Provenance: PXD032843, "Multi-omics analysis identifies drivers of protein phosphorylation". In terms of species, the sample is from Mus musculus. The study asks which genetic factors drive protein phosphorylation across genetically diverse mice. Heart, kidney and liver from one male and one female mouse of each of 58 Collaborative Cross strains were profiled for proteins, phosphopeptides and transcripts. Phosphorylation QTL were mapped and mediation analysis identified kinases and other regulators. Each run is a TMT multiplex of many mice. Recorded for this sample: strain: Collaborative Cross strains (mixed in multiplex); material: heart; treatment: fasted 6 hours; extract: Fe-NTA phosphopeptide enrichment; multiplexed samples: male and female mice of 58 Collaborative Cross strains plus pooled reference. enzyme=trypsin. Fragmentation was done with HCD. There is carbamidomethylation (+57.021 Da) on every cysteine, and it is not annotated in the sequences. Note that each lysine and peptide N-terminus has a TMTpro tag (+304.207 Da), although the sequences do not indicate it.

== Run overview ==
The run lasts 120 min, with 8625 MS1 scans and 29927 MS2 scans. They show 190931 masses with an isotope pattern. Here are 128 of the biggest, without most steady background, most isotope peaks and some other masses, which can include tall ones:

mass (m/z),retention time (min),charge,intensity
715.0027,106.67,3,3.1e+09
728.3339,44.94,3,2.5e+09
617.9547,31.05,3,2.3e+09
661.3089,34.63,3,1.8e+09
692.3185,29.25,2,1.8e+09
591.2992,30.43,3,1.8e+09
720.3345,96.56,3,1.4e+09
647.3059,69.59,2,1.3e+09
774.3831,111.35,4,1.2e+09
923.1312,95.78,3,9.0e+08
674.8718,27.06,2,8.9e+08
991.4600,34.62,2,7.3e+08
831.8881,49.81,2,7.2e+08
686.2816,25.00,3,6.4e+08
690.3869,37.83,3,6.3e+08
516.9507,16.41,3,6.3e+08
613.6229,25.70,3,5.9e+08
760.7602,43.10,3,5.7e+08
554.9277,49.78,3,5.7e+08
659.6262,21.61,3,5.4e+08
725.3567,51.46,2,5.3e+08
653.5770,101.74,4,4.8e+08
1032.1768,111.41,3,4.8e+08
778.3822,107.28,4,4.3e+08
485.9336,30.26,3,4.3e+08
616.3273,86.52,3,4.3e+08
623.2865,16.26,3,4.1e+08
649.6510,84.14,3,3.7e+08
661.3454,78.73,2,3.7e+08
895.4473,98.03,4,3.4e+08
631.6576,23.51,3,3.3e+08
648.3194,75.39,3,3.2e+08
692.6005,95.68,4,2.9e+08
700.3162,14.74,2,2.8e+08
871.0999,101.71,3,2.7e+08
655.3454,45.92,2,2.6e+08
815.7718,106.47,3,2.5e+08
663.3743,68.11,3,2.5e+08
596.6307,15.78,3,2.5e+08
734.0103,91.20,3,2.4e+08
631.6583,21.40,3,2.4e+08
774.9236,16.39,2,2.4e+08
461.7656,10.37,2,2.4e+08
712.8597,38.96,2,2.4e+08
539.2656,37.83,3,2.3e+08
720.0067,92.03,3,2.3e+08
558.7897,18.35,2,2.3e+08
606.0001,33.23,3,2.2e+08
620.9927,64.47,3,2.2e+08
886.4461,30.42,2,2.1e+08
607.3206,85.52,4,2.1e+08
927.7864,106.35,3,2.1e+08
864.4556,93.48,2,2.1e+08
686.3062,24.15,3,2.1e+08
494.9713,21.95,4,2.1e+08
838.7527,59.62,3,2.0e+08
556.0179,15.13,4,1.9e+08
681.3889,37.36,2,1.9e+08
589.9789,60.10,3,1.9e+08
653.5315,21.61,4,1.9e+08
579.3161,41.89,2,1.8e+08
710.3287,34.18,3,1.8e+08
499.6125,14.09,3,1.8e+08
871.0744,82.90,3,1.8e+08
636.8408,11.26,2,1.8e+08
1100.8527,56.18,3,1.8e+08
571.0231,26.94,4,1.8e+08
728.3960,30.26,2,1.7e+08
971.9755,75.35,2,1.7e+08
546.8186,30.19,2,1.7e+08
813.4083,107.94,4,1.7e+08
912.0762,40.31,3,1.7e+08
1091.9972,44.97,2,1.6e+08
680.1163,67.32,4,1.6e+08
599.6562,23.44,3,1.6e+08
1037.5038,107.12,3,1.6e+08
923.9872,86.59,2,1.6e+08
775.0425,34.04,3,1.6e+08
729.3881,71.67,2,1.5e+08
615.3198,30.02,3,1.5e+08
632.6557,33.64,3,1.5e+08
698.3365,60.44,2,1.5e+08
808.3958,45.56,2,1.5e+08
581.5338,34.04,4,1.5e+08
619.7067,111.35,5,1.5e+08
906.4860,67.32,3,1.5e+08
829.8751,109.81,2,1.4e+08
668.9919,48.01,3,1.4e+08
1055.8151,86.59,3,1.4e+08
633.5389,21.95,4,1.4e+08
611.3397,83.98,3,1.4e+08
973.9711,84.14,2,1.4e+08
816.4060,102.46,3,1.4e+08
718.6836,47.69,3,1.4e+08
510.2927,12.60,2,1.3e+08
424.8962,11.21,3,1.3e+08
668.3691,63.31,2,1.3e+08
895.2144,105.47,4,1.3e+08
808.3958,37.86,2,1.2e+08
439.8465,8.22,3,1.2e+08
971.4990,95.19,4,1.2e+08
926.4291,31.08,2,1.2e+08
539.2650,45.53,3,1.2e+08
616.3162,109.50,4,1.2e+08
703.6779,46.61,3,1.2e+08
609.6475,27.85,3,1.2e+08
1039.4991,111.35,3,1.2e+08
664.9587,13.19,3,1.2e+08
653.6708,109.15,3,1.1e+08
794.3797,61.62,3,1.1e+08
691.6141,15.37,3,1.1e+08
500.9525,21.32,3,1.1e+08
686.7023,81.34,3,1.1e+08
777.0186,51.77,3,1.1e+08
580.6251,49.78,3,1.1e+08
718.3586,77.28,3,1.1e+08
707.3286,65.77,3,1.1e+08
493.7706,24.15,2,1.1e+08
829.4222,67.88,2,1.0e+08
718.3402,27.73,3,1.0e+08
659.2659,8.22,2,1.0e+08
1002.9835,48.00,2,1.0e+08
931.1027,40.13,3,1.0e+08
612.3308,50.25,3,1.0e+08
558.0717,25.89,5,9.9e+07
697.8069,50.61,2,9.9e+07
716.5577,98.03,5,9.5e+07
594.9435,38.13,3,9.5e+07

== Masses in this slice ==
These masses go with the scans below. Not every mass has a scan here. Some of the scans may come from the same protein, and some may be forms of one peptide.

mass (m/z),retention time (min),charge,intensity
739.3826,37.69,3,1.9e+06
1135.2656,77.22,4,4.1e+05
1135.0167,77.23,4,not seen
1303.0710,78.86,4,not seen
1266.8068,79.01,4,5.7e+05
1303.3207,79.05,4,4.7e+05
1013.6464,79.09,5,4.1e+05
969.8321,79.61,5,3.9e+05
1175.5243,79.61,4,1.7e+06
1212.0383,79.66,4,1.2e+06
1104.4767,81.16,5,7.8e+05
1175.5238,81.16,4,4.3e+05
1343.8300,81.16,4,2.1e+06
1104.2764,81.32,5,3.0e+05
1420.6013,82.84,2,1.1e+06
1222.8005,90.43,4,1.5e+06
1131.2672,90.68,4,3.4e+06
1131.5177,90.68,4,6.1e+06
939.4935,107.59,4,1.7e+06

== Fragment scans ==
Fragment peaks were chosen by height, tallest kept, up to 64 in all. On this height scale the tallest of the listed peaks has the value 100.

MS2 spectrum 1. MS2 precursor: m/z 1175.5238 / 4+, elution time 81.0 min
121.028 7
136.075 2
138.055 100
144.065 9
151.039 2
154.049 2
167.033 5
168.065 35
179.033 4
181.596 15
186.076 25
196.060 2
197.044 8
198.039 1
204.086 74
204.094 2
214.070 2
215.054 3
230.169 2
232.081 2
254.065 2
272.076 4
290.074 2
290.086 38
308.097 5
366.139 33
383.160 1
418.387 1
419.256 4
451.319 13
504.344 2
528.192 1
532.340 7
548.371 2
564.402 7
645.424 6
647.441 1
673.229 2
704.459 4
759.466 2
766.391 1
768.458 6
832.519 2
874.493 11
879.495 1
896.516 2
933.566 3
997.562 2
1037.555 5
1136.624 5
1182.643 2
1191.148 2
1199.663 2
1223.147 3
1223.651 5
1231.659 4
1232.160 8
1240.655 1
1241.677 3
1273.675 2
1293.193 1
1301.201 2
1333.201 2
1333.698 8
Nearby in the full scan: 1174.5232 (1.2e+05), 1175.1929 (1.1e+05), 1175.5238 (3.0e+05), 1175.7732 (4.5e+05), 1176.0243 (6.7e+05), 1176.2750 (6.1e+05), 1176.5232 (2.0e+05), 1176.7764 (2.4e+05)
Leading candidate: NLINDYVSN(+2236.76)QTQGM(+15.99)IK (prob. 90%)
From: Serine protease inhibitor A3K (Serpina3k, P07759)
Peak identities: 136.08 is immonium Y | 138.06 is ox HexNAc fragment | 144.07 is ox HexNAc fragment | 168.07 is ox HexNAc-2H2O | 186.08 is ox HexNAc-H2O | 204.09 is ox HexNAc | 290.09 is ox NeuGc-H2O | 308.10 is ox NeuGc | 366.14 is ox HexHexNAc | 419.26 is b1 | 451.32 is y1 | 504.34 is a2 | 528.19 is ox Hex2HexNAc | 532.34 is b2 | 564.40 is y2 | 645.42 is b3 | 647.44 is y3-CH4SO | 704.46 is y4-CH4SO | 759.47 is b4 | 768.46 is y4 | 832.52 is y5-CH4SO | 874.49 is b5 | 879.50 is y5-NH3 | 896.52 is y5 | 933.57 is y6-CH4SO | 997.56 is y6 | 1037.56 is b6 | 1136.62 is b7 | 1223.65 is b8 | 1231.66 is Y0++ | 1232.16 is Y0++ isotope | 1333.20 is Y1++

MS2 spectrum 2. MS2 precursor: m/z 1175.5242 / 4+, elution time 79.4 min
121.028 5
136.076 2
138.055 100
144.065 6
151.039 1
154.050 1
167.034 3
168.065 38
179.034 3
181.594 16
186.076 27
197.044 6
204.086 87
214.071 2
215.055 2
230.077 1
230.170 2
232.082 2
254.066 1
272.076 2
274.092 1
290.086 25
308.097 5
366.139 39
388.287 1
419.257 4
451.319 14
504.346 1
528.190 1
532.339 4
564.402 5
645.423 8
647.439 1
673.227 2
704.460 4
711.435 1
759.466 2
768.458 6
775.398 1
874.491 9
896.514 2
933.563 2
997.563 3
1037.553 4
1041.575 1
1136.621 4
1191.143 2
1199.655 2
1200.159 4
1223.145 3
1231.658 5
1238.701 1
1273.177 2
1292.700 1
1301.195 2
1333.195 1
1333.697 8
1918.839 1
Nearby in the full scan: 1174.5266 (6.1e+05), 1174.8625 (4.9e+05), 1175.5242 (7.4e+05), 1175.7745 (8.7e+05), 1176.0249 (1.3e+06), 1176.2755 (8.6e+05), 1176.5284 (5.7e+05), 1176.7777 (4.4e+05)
Leading candidate: NLINDYVSN(+2236.76)QTQGM(+15.99)IK (prob. 90%)
From: Serine protease inhibitor A3K (Serpina3k, P07759)
Peak identities: 136.08 is immonium Y | 138.06 is ox HexNAc fragment | 144.07 is ox HexNAc fragment | 168.07 is ox HexNAc-2H2O | 186.08 is ox HexNAc-H2O | 204.09 is ox HexNAc | 230.08 is int ND | 290.09 is ox NeuGc-H2O | 308.10 is ox NeuGc | 366.14 is ox HexHexNAc | 419.26 is b1 | 451.32 is y1 | 504.35 is a2 | 528.19 is ox Hex2HexNAc | 532.34 is b2 | 564.40 is y2 | 645.42 is b3 | 647.44 is y3-CH4SO | 704.46 is y4-CH4SO | 711.44 is y3 | 759.47 is b4 | 768.46 is y4 | 874.49 is b5 | 896.51 is y5 | 933.56 is y6-CH4SO | 997.56 is y6 | 1037.55 is b6 | 1136.62 is b7 | 1231.66 is Y0++ | 1333.20 is Y1++

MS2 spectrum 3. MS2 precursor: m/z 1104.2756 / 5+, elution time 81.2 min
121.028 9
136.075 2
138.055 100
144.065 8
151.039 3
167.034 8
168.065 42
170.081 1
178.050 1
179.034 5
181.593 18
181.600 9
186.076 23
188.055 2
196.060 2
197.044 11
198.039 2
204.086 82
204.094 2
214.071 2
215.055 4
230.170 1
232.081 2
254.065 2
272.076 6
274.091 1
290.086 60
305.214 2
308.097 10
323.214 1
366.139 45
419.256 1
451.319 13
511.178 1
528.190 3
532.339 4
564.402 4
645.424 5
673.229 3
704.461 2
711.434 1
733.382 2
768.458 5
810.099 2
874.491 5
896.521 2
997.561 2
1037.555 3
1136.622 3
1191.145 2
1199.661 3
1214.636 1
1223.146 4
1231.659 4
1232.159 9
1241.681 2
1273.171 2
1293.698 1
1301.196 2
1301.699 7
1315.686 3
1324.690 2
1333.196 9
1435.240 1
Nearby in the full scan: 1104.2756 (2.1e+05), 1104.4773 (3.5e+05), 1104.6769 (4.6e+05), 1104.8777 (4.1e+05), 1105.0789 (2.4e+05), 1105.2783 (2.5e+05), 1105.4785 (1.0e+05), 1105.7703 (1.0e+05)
Leading candidate: NLINDYVSN(+3055.04)QTQGM(+15.99)IK (prob. 90%)
From: Serine protease inhibitor A3K (Serpina3k, P07759)
Peak identities: 136.08 is immonium Y | 138.06 is ox HexNAc fragment | 144.07 is ox HexNAc fragment | 168.07 is ox HexNAc-2H2O | 186.08 is ox HexNAc-H2O | 204.09 is ox HexNAc | 290.09 is ox NeuGc-H2O | 305.21 is intact tag | 308.10 is ox NeuGc | 366.14 is ox HexHexNAc | 419.26 is b1 | 451.32 is y1 | 528.19 is ox Hex2HexNAc | 532.34 is b2 | 564.40 is y2 | 645.42 is b3 | 704.46 is y4-CH4SO | 711.43 is y3 | 768.46 is y4 | 874.49 is b5 | 896.52 is y5 | 997.56 is y6 | 1037.56 is b6 | 1136.62 is b7 | 1231.66 is Y0++ | 1232.16 is Y0++ isotope | 1333.20 is Y1++

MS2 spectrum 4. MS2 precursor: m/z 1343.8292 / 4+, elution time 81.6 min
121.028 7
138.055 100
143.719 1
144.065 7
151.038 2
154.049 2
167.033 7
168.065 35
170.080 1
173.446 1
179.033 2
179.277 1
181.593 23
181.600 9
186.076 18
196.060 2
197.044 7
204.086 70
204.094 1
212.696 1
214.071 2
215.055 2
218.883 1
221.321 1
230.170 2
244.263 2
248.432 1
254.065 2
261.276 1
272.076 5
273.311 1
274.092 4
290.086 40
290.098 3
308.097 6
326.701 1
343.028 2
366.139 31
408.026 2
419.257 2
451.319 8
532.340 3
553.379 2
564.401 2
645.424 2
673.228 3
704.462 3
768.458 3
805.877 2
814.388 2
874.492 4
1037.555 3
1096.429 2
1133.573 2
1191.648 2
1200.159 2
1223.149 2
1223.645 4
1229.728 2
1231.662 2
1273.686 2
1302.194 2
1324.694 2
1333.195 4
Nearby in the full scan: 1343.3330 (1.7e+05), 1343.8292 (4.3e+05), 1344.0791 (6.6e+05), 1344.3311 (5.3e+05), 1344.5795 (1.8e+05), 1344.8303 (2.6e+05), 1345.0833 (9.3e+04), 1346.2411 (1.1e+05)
Leading candidate: NLINDYVSN(+2908.98)QTQGM(+15.99)IK as its M+1 isotope (prob. 90%)
From: Serine protease inhibitor A3K (Serpina3k, P07759)
Peak identities: 138.06 is ox HexNAc fragment | 144.07 is ox HexNAc fragment | 168.07 is ox HexNAc-2H2O | 186.08 is ox HexNAc-H2O | 204.09 is ox HexNAc | 290.09 is ox NeuGc-H2O | 308.10 is ox NeuGc | 366.14 is ox HexHexNAc | 419.26 is b1 | 451.32 is y1 | 532.34 is b2 | 564.40 is y2 | 645.42 is b3 | 704.46 is y4-CH4SO | 768.46 is y4 | 874.49 is b5 | 1037.56 is b6 | 1223.65 is b8 | 1231.66 is Y0++ | 1333.20 is Y1++

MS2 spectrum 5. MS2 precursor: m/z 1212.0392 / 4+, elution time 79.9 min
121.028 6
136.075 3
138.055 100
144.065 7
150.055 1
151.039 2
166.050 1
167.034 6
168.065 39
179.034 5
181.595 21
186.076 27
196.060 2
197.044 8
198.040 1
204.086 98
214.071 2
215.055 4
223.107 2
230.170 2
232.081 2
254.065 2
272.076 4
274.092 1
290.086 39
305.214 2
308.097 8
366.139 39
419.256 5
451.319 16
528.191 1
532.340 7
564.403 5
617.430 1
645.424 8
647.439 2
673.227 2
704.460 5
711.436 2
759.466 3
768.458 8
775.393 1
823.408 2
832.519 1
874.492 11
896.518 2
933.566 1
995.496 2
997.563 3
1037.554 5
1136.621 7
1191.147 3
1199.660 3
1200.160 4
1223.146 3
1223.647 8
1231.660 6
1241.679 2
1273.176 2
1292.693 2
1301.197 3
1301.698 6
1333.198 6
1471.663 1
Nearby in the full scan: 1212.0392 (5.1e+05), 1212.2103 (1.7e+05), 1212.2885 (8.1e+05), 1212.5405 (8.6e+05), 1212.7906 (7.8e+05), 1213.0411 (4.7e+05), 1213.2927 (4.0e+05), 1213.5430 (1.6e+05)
Leading candidate: NLINDYVSNQTQGM(+15.99)IK, glycosylated (about 2383 Da of glycan, composition uncertain) (prob. 90%)
From: Serine protease inhibitor A3K (Serpina3k, P07759)
Peak identities: 136.08 is immonium Y | 138.06 is ox HexNAc fragment | 144.07 is ox HexNAc fragment | 168.07 is ox HexNAc-2H2O | 186.08 is ox HexNAc-H2O | 204.09 is ox HexNAc | 290.09 is ox NeuGc-H2O | 305.21 is intact tag | 308.10 is ox NeuGc | 366.14 is ox HexHexNAc | 419.26 is b1 | 451.32 is y1 | 528.19 is ox Hex2HexNAc | 532.34 is b2 | 564.40 is y2 | 617.43 is a3 | 645.42 is b3 | 647.44 is y3-CH4SO | 704.46 is y4-CH4SO | 711.44 is y3 | 759.47 is b4 | 768.46 is y4 | 832.52 is y5-CH4SO | 874.49 is b5 | 896.52 is y5 | 933.57 is y6-CH4SO | 997.56 is y6 | 1037.55 is b6 | 1136.62 is b7 | 1223.65 is b8 | 1231.66 is Y0++ | 1333.20 is Y1++

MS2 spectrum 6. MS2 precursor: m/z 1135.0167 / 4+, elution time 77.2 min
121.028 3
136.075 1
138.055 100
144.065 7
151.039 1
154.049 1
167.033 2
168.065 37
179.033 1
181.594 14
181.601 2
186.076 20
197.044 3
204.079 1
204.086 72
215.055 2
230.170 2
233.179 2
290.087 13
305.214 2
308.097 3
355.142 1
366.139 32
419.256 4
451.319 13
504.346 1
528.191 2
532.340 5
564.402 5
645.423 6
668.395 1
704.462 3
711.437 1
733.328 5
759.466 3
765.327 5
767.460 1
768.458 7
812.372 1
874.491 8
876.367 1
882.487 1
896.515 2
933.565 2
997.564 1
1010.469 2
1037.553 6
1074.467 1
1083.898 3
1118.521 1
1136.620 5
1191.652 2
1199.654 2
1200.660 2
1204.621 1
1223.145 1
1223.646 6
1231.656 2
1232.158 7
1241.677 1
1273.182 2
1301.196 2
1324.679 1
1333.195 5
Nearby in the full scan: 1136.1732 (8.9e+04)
Leading candidate: NLINDYVSN(+2074.71)QTQGM(+15.99)IK (prob. 90%)
From: Serine protease inhibitor A3K (Serpina3k, P07759)
Peak identities: 136.08 is immonium Y | 138.06 is ox HexNAc fragment | 144.07 is ox HexNAc fragment | 168.07 is ox HexNAc-2H2O | 186.08 is ox HexNAc-H2O | 204.09 is ox HexNAc | 290.09 is ox NeuGc-H2O | 305.21 is intact tag | 308.10 is ox NeuGc | 366.14 is ox HexHexNAc | 419.26 is b1 | 451.32 is y1 | 504.35 is a2 | 528.19 is ox Hex2HexNAc | 532.34 is b2 | 564.40 is y2 | 645.42 is b3 | 704.46 is y4-CH4SO | 711.44 is y3 | 759.47 is b4 | 768.46 is y4 | 874.49 is b5 | 896.52 is y5 | 933.57 is y6-CH4SO | 997.56 is y6 | 1037.55 is b6 | 1136.62 is b7 | 1223.65 is b8 | 1231.66 is Y0++ | 1333.20 is Y1++

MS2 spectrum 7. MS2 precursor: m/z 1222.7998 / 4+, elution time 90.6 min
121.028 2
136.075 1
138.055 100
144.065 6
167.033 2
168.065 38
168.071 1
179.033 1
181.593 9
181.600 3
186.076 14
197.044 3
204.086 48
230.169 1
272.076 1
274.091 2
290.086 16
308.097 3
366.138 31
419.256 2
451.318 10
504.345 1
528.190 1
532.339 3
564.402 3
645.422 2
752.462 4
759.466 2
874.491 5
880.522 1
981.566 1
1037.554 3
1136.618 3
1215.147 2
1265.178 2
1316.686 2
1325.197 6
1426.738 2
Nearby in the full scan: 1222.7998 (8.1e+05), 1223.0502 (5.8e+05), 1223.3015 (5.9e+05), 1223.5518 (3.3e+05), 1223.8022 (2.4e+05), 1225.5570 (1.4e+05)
Leading candidate: NLINDYVSN(+2439.84)QTQGMIK as its M+2 isotope (prob. 90%)
From: Serine protease inhibitor A3K (Serpina3k, P07759)
Peak identities: 136.08 is immonium Y | 138.06 is ox HexNAc fragment | 144.07 is ox HexNAc fragment | 168.07 is ox HexNAc-2H2O | 186.08 is ox HexNAc-H2O | 204.09 is ox HexNAc | 290.09 is ox NeuGc-H2O | 308.10 is ox NeuGc | 366.14 is ox HexHexNAc | 419.26 is b1 | 451.32 is y1 | 504.35 is a2 | 528.19 is ox Hex2HexNAc | 532.34 is b2 | 564.40 is y2 | 645.42 is b3 | 752.46 is y4 | 759.47 is b4 | 874.49 is b5 | 880.52 is y5 | 981.57 is y6 | 1037.55 is b6 | 1136.62 is b7 | 1325.20 is Y1++ | 1426.74 is Y2++

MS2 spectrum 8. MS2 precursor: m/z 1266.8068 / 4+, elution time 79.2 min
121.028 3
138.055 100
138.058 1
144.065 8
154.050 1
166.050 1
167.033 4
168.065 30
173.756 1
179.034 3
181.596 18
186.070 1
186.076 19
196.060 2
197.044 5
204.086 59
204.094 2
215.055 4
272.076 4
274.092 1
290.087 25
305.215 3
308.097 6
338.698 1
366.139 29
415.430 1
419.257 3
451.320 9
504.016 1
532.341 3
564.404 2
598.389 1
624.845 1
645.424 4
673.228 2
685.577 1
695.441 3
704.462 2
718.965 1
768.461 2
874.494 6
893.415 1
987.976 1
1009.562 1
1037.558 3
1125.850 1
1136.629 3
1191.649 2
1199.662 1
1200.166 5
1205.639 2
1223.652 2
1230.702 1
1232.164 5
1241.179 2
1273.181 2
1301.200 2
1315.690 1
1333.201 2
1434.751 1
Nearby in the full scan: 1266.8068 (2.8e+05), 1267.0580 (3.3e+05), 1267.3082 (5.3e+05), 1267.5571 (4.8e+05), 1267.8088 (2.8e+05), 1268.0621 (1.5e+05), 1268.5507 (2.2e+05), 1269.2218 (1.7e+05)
Leading candidate: NLINDYVSN(+2601.89)QTQGM(+15.99)IK (prob. 90%)
From: Serine protease inhibitor A3K (Serpina3k, P07759)
Peak identities: 138.06 is ox HexNAc fragment | 144.07 is ox HexNAc fragment | 168.07 is ox HexNAc-2H2O | 186.08 is ox HexNAc-H2O | 204.09 is ox HexNAc | 290.09 is ox NeuGc-H2O | 305.22 is intact tag | 308.10 is ox NeuGc | 366.14 is ox HexHexNAc | 419.26 is b1 | 451.32 is y1 | 532.34 is b2 | 564.40 is y2 | 645.42 is b3 | 704.46 is y4-CH4SO | 768.46 is y4 | 874.49 is b5 | 1009.56 is a6 | 1037.56 is b6 | 1136.63 is b7 | 1205.64 is b8-H2O | 1223.65 is b8 | 1333.20 is Y1++ | 1434.75 is Y2++

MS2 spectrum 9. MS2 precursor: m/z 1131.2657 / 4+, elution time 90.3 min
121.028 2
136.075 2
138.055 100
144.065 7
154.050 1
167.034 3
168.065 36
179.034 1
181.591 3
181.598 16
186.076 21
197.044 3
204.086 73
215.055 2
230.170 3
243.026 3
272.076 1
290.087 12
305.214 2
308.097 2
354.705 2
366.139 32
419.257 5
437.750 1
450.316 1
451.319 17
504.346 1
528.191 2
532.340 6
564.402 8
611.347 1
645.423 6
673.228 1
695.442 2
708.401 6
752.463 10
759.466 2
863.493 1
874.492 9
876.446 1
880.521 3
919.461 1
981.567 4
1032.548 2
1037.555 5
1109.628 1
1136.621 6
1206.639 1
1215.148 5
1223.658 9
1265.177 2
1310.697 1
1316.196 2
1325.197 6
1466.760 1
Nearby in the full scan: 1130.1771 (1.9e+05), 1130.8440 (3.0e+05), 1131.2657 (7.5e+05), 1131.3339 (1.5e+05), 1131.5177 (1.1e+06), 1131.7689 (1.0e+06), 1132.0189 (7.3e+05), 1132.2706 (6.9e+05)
Leading candidate: unknown

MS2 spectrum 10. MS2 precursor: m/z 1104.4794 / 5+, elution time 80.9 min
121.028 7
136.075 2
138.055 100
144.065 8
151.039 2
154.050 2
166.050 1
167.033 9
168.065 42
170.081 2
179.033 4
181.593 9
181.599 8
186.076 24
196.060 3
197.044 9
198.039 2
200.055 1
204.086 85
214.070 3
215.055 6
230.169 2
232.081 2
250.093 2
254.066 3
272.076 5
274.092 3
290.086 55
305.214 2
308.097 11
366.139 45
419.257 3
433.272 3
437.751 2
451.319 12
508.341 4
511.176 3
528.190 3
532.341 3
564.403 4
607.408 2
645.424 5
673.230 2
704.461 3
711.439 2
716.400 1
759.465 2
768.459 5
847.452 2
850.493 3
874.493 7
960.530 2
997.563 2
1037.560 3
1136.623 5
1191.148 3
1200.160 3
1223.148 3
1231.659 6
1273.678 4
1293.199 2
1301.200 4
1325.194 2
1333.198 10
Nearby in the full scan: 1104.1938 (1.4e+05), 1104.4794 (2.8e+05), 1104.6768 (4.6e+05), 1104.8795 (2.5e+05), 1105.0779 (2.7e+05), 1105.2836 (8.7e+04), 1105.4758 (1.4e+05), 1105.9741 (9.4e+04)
Leading candidate: NLINDYVSNQTQGM(+15.99)IK with an N-glycan of about 3056 Da, composition not settled (prob. 90%)
From: Serine protease inhibitor A3K (Serpina3k, P07759)
Peak identities: 136.08 is immonium Y | 138.06 is ox HexNAc fragment | 144.07 is ox HexNAc fragment | 168.07 is ox HexNAc-2H2O | 186.08 is ox HexNAc-H2O | 204.09 is ox HexNAc | 274.09 is ox NeuAc-H2O | 290.09 is ox NeuGc-H2O | 305.21 is intact tag | 308.10 is ox NeuGc | 366.14 is ox HexHexNAc | 419.26 is b1 | 451.32 is y1 | 528.19 is ox Hex2HexNAc | 532.34 is b2 | 564.40 is y2 | 645.42 is b3 | 704.46 is y4-CH4SO | 711.44 is y3 | 759.47 is b4 | 768.46 is y4 | 874.49 is b5 | 997.56 is y6 | 1037.56 is b6 | 1136.62 is b7 | 1231.66 is Y0++ | 1333.20 is Y1++

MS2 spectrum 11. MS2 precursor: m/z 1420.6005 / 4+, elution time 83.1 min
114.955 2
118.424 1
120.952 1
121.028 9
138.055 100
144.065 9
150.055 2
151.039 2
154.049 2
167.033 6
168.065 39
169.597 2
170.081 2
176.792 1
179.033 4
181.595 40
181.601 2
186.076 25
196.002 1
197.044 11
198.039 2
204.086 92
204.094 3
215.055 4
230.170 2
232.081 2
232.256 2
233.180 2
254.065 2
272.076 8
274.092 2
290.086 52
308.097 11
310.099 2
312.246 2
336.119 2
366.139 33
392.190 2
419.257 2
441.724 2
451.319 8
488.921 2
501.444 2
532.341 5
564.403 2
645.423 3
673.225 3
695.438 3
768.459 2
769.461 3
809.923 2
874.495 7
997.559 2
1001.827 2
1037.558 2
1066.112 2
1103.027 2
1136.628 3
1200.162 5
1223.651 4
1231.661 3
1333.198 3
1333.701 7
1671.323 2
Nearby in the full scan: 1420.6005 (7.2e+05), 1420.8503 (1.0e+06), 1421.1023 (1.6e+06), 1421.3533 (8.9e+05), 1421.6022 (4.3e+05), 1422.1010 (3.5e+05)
Leading candidate: NLINDYVSN(+3216.08)QTQGM(+15.99)IK as its M+1 isotope (prob. 90%)
From: Serine protease inhibitor A3K (Serpina3k, P07759)
Peak identities: 138.06 is ox HexNAc fragment | 144.07 is ox HexNAc fragment | 168.07 is ox HexNAc-2H2O | 186.08 is ox HexNAc-H2O | 204.09 is ox HexNAc | 290.09 is ox NeuGc-H2O | 308.10 is ox NeuGc | 366.14 is ox HexHexNAc | 419.26 is b1 | 451.32 is y1 | 532.34 is b2 | 564.40 is y2 | 645.42 is b3 | 768.46 is y4 | 769.46 is y4 isotope | 874.50 is b5 | 997.56 is y6 | 1037.56 is b6 | 1136.63 is b7 | 1223.65 is b8 | 1231.66 is Y0++ | 1333.20 is Y1++ | 1333.70 is Y1++ isotope

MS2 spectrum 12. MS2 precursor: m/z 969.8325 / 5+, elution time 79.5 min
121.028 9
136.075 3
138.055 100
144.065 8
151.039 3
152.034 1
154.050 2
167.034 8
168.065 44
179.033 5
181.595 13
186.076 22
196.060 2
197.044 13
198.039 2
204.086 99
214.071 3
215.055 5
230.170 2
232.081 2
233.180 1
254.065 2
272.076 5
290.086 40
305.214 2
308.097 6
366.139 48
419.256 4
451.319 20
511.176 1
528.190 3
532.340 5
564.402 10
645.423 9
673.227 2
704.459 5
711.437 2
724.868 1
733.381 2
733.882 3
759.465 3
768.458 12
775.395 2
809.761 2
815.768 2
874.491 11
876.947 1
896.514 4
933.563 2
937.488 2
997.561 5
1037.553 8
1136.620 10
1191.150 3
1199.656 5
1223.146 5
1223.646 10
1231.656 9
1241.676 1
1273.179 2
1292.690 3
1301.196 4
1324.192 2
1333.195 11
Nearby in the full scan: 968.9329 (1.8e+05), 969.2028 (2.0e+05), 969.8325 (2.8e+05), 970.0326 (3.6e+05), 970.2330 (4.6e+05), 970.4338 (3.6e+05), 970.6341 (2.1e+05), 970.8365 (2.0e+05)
Leading candidate: NLINDYVSNQTQGM(+15.99)IK with an N-glycan of about 2383 Da, composition not settled (prob. 90%)
From: Serine protease inhibitor A3K (Serpina3k, P07759)
Peak identities: 136.08 is immonium Y | 138.06 is ox HexNAc fragment | 144.07 is ox HexNAc fragment | 168.07 is ox HexNAc-2H2O | 186.08 is ox HexNAc-H2O | 204.09 is ox HexNAc | 290.09 is ox NeuGc-H2O | 305.21 is intact tag | 308.10 is ox NeuGc | 366.14 is ox HexHexNAc | 419.26 is b1 | 451.32 is y1 | 528.19 is ox Hex2HexNAc | 532.34 is b2 | 564.40 is y2 | 645.42 is b3 | 704.46 is y4-CH4SO | 711.44 is y3 | 759.47 is b4 | 768.46 is y4 | 874.49 is b5 | 896.51 is y5 | 933.56 is y6-CH4SO | 997.56 is y6 | 1037.55 is b6 | 1136.62 is b7 | 1223.65 is b8 | 1231.66 is Y0++ | 1333.20 is Y1++

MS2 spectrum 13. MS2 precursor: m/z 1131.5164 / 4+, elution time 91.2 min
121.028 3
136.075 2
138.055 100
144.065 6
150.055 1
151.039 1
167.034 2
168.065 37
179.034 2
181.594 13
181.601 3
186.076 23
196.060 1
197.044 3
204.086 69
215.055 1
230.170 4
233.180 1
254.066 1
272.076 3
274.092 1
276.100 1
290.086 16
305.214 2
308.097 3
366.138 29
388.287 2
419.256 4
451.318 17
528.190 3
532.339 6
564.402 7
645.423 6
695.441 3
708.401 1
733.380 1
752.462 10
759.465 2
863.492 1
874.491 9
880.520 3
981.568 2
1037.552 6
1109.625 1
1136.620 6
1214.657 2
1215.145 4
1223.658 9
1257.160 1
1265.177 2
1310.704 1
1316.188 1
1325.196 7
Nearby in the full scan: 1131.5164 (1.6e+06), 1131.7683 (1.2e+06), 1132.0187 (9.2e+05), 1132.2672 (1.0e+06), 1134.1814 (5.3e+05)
Leading candidate: no confident match

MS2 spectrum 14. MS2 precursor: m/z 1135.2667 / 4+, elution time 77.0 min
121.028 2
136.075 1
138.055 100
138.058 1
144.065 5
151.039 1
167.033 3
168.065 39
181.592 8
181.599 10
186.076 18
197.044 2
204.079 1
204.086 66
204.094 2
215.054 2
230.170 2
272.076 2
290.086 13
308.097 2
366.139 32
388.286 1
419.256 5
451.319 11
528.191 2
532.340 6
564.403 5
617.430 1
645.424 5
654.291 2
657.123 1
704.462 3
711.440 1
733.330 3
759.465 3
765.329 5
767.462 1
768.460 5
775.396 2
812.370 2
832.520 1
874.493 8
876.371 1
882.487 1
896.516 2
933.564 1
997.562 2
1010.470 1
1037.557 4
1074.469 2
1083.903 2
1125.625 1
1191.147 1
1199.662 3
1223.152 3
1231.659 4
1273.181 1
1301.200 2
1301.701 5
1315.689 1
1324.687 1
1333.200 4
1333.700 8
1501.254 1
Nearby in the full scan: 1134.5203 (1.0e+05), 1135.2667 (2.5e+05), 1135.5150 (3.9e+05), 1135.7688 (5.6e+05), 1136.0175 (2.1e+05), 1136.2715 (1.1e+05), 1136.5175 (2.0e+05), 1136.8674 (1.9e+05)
Leading candidate: NLINDYVSN(+2074.71)QTQGM(+15.99)IK as its M+1 isotope (prob. 90%)
From: Serine protease inhibitor A3K (Serpina3k, P07759)
Peak identities: 136.08 is immonium Y | 138.06 is ox HexNAc fragment | 144.07 is ox HexNAc fragment | 168.07 is ox HexNAc-2H2O | 186.08 is ox HexNAc-H2O | 204.09 is ox HexNAc | 290.09 is ox NeuGc-H2O | 308.10 is ox NeuGc | 366.14 is ox HexHexNAc | 419.26 is b1 | 451.32 is y1 | 528.19 is ox Hex2HexNAc | 532.34 is b2 | 564.40 is y2 | 617.43 is a3 | 645.42 is b3 | 704.46 is y4-CH4SO | 711.44 is y3 | 759.47 is b4 | 768.46 is y4 | 832.52 is y5-CH4SO | 874.49 is b5 | 896.52 is y5 | 933.56 is y6-CH4SO | 997.56 is y6 | 1037.56 is b6 | 1125.63 is y7 | 1231.66 is Y0++ | 1333.20 is Y1++ | 1333.70 is Y1++ isotope

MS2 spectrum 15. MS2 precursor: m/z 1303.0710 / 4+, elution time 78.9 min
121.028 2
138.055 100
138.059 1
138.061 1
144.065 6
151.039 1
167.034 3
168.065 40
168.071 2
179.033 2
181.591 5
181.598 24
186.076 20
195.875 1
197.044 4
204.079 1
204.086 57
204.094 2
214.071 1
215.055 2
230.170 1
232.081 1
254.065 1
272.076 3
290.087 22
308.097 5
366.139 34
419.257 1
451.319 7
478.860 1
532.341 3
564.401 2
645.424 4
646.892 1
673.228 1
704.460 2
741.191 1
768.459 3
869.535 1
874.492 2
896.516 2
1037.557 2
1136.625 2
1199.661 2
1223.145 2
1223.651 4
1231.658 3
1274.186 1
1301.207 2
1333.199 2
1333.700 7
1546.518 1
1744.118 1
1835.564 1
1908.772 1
Leading candidate: NLINDYVSN(+2746.93)QTQGM(+15.99)IK (prob. 90%)
From: Serine protease inhibitor A3K (Serpina3k, P07759)
Peak identities: 138.06 is ox HexNAc fragment | 144.07 is ox HexNAc fragment | 168.07 is ox HexNAc-2H2O | 186.08 is ox HexNAc-H2O | 204.09 is ox HexNAc | 290.09 is ox NeuGc-H2O | 308.10 is ox NeuGc | 366.14 is ox HexHexNAc | 419.26 is b1 | 451.32 is y1 | 532.34 is b2 | 564.40 is y2 | 645.42 is b3 | 704.46 is y4-CH4SO | 768.46 is y4 | 874.49 is b5 | 896.52 is y5 | 1037.56 is b6 | 1136.63 is b7 | 1223.65 is b8 | 1231.66 is Y0++ | 1333.20 is Y1++ | 1333.70 is Y1++ isotope

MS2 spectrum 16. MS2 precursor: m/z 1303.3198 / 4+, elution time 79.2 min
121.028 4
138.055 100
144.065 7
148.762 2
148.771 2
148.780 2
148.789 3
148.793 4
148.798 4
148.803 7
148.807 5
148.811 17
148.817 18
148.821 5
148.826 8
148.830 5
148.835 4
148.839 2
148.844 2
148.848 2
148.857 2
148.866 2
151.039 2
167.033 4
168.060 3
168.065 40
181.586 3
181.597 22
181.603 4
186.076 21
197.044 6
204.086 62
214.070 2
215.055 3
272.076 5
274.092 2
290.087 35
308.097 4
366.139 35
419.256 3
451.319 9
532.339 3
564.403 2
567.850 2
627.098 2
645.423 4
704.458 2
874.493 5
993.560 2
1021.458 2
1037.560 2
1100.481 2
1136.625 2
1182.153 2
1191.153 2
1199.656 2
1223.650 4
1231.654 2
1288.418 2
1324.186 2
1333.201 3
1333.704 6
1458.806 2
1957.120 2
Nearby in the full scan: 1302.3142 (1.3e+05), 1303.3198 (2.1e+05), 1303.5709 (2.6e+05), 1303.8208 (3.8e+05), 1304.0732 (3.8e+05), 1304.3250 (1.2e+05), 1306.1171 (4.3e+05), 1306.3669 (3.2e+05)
Leading candidate: NLINDYVSN(+2746.93)QTQGM(+15.99)IK as its M+1 isotope (prob. 90%)
From: Serine protease inhibitor A3K (Serpina3k, P07759)
Peak identities: 138.06 is ox HexNAc fragment | 144.07 is ox HexNAc fragment | 168.07 is ox HexNAc-2H2O | 186.08 is ox HexNAc-H2O | 204.09 is ox HexNAc | 290.09 is ox NeuGc-H2O | 308.10 is ox NeuGc | 366.14 is ox HexHexNAc | 419.26 is b1 | 451.32 is y1 | 532.34 is b2 | 564.40 is y2 | 645.42 is b3 | 704.46 is y4-CH4SO | 874.49 is b5 | 1037.56 is b6 | 1136.63 is b7 | 1223.65 is b8 | 1231.65 is Y0++ | 1333.20 is Y1++ | 1333.70 is Y1++ isotope

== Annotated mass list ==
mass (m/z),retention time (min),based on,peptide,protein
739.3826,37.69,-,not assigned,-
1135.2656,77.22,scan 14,NLINDYVSN(+2074.71)QTQGM(+15.99)IK as its M+1 isotope,Serpina3k
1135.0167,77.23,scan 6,NLINDYVSN(+2074.71)QTQGM(+15.99)IK,Serpina3k
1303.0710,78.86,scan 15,NLINDYVSN(+2746.93)QTQGM(+15.99)IK,Serpina3k
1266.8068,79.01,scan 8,NLINDYVSN(+2601.89)QTQGM(+15.99)IK,Serpina3k
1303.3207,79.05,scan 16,NLINDYVSN(+2746.93)QTQGM(+15.99)IK as its M+1 isotope,Serpina3k
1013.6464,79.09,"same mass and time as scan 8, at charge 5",NLINDYVSN(+2601.89)QTQGM(+15.99)IK,Serpina3k
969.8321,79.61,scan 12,"NLINDYVSNQTQGM(+15.99)IK, glycosylated (about 2383 Da of glycan, composition uncertain)",Serpina3k
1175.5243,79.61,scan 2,NLINDYVSN(+2236.76)QTQGM(+15.99)IK,Serpina3k
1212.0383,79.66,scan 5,"NLINDYVSNQTQGM(+15.99)IK, glycosylated (about 2383 Da of glycan, composition uncertain)",Serpina3k
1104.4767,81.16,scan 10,"NLINDYVSNQTQGM(+15.99)IK with an N-glycan of about 3056 Da, composition not settled",Serpina3k
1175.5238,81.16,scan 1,NLINDYVSN(+2236.76)QTQGM(+15.99)IK,Serpina3k
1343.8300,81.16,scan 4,NLINDYVSN(+2908.98)QTQGM(+15.99)IK as its M+1 isotope,Serpina3k
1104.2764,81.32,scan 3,NLINDYVSN(+3055.04)QTQGM(+15.99)IK,Serpina3k
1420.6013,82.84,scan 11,NLINDYVSN(+3216.08)QTQGM(+15.99)IK as its M+1 isotope,Serpina3k
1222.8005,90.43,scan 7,NLINDYVSN(+2439.84)QTQGMIK as its M+2 isotope,Serpina3k
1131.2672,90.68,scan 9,not assigned,-
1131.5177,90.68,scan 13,not assigned,-
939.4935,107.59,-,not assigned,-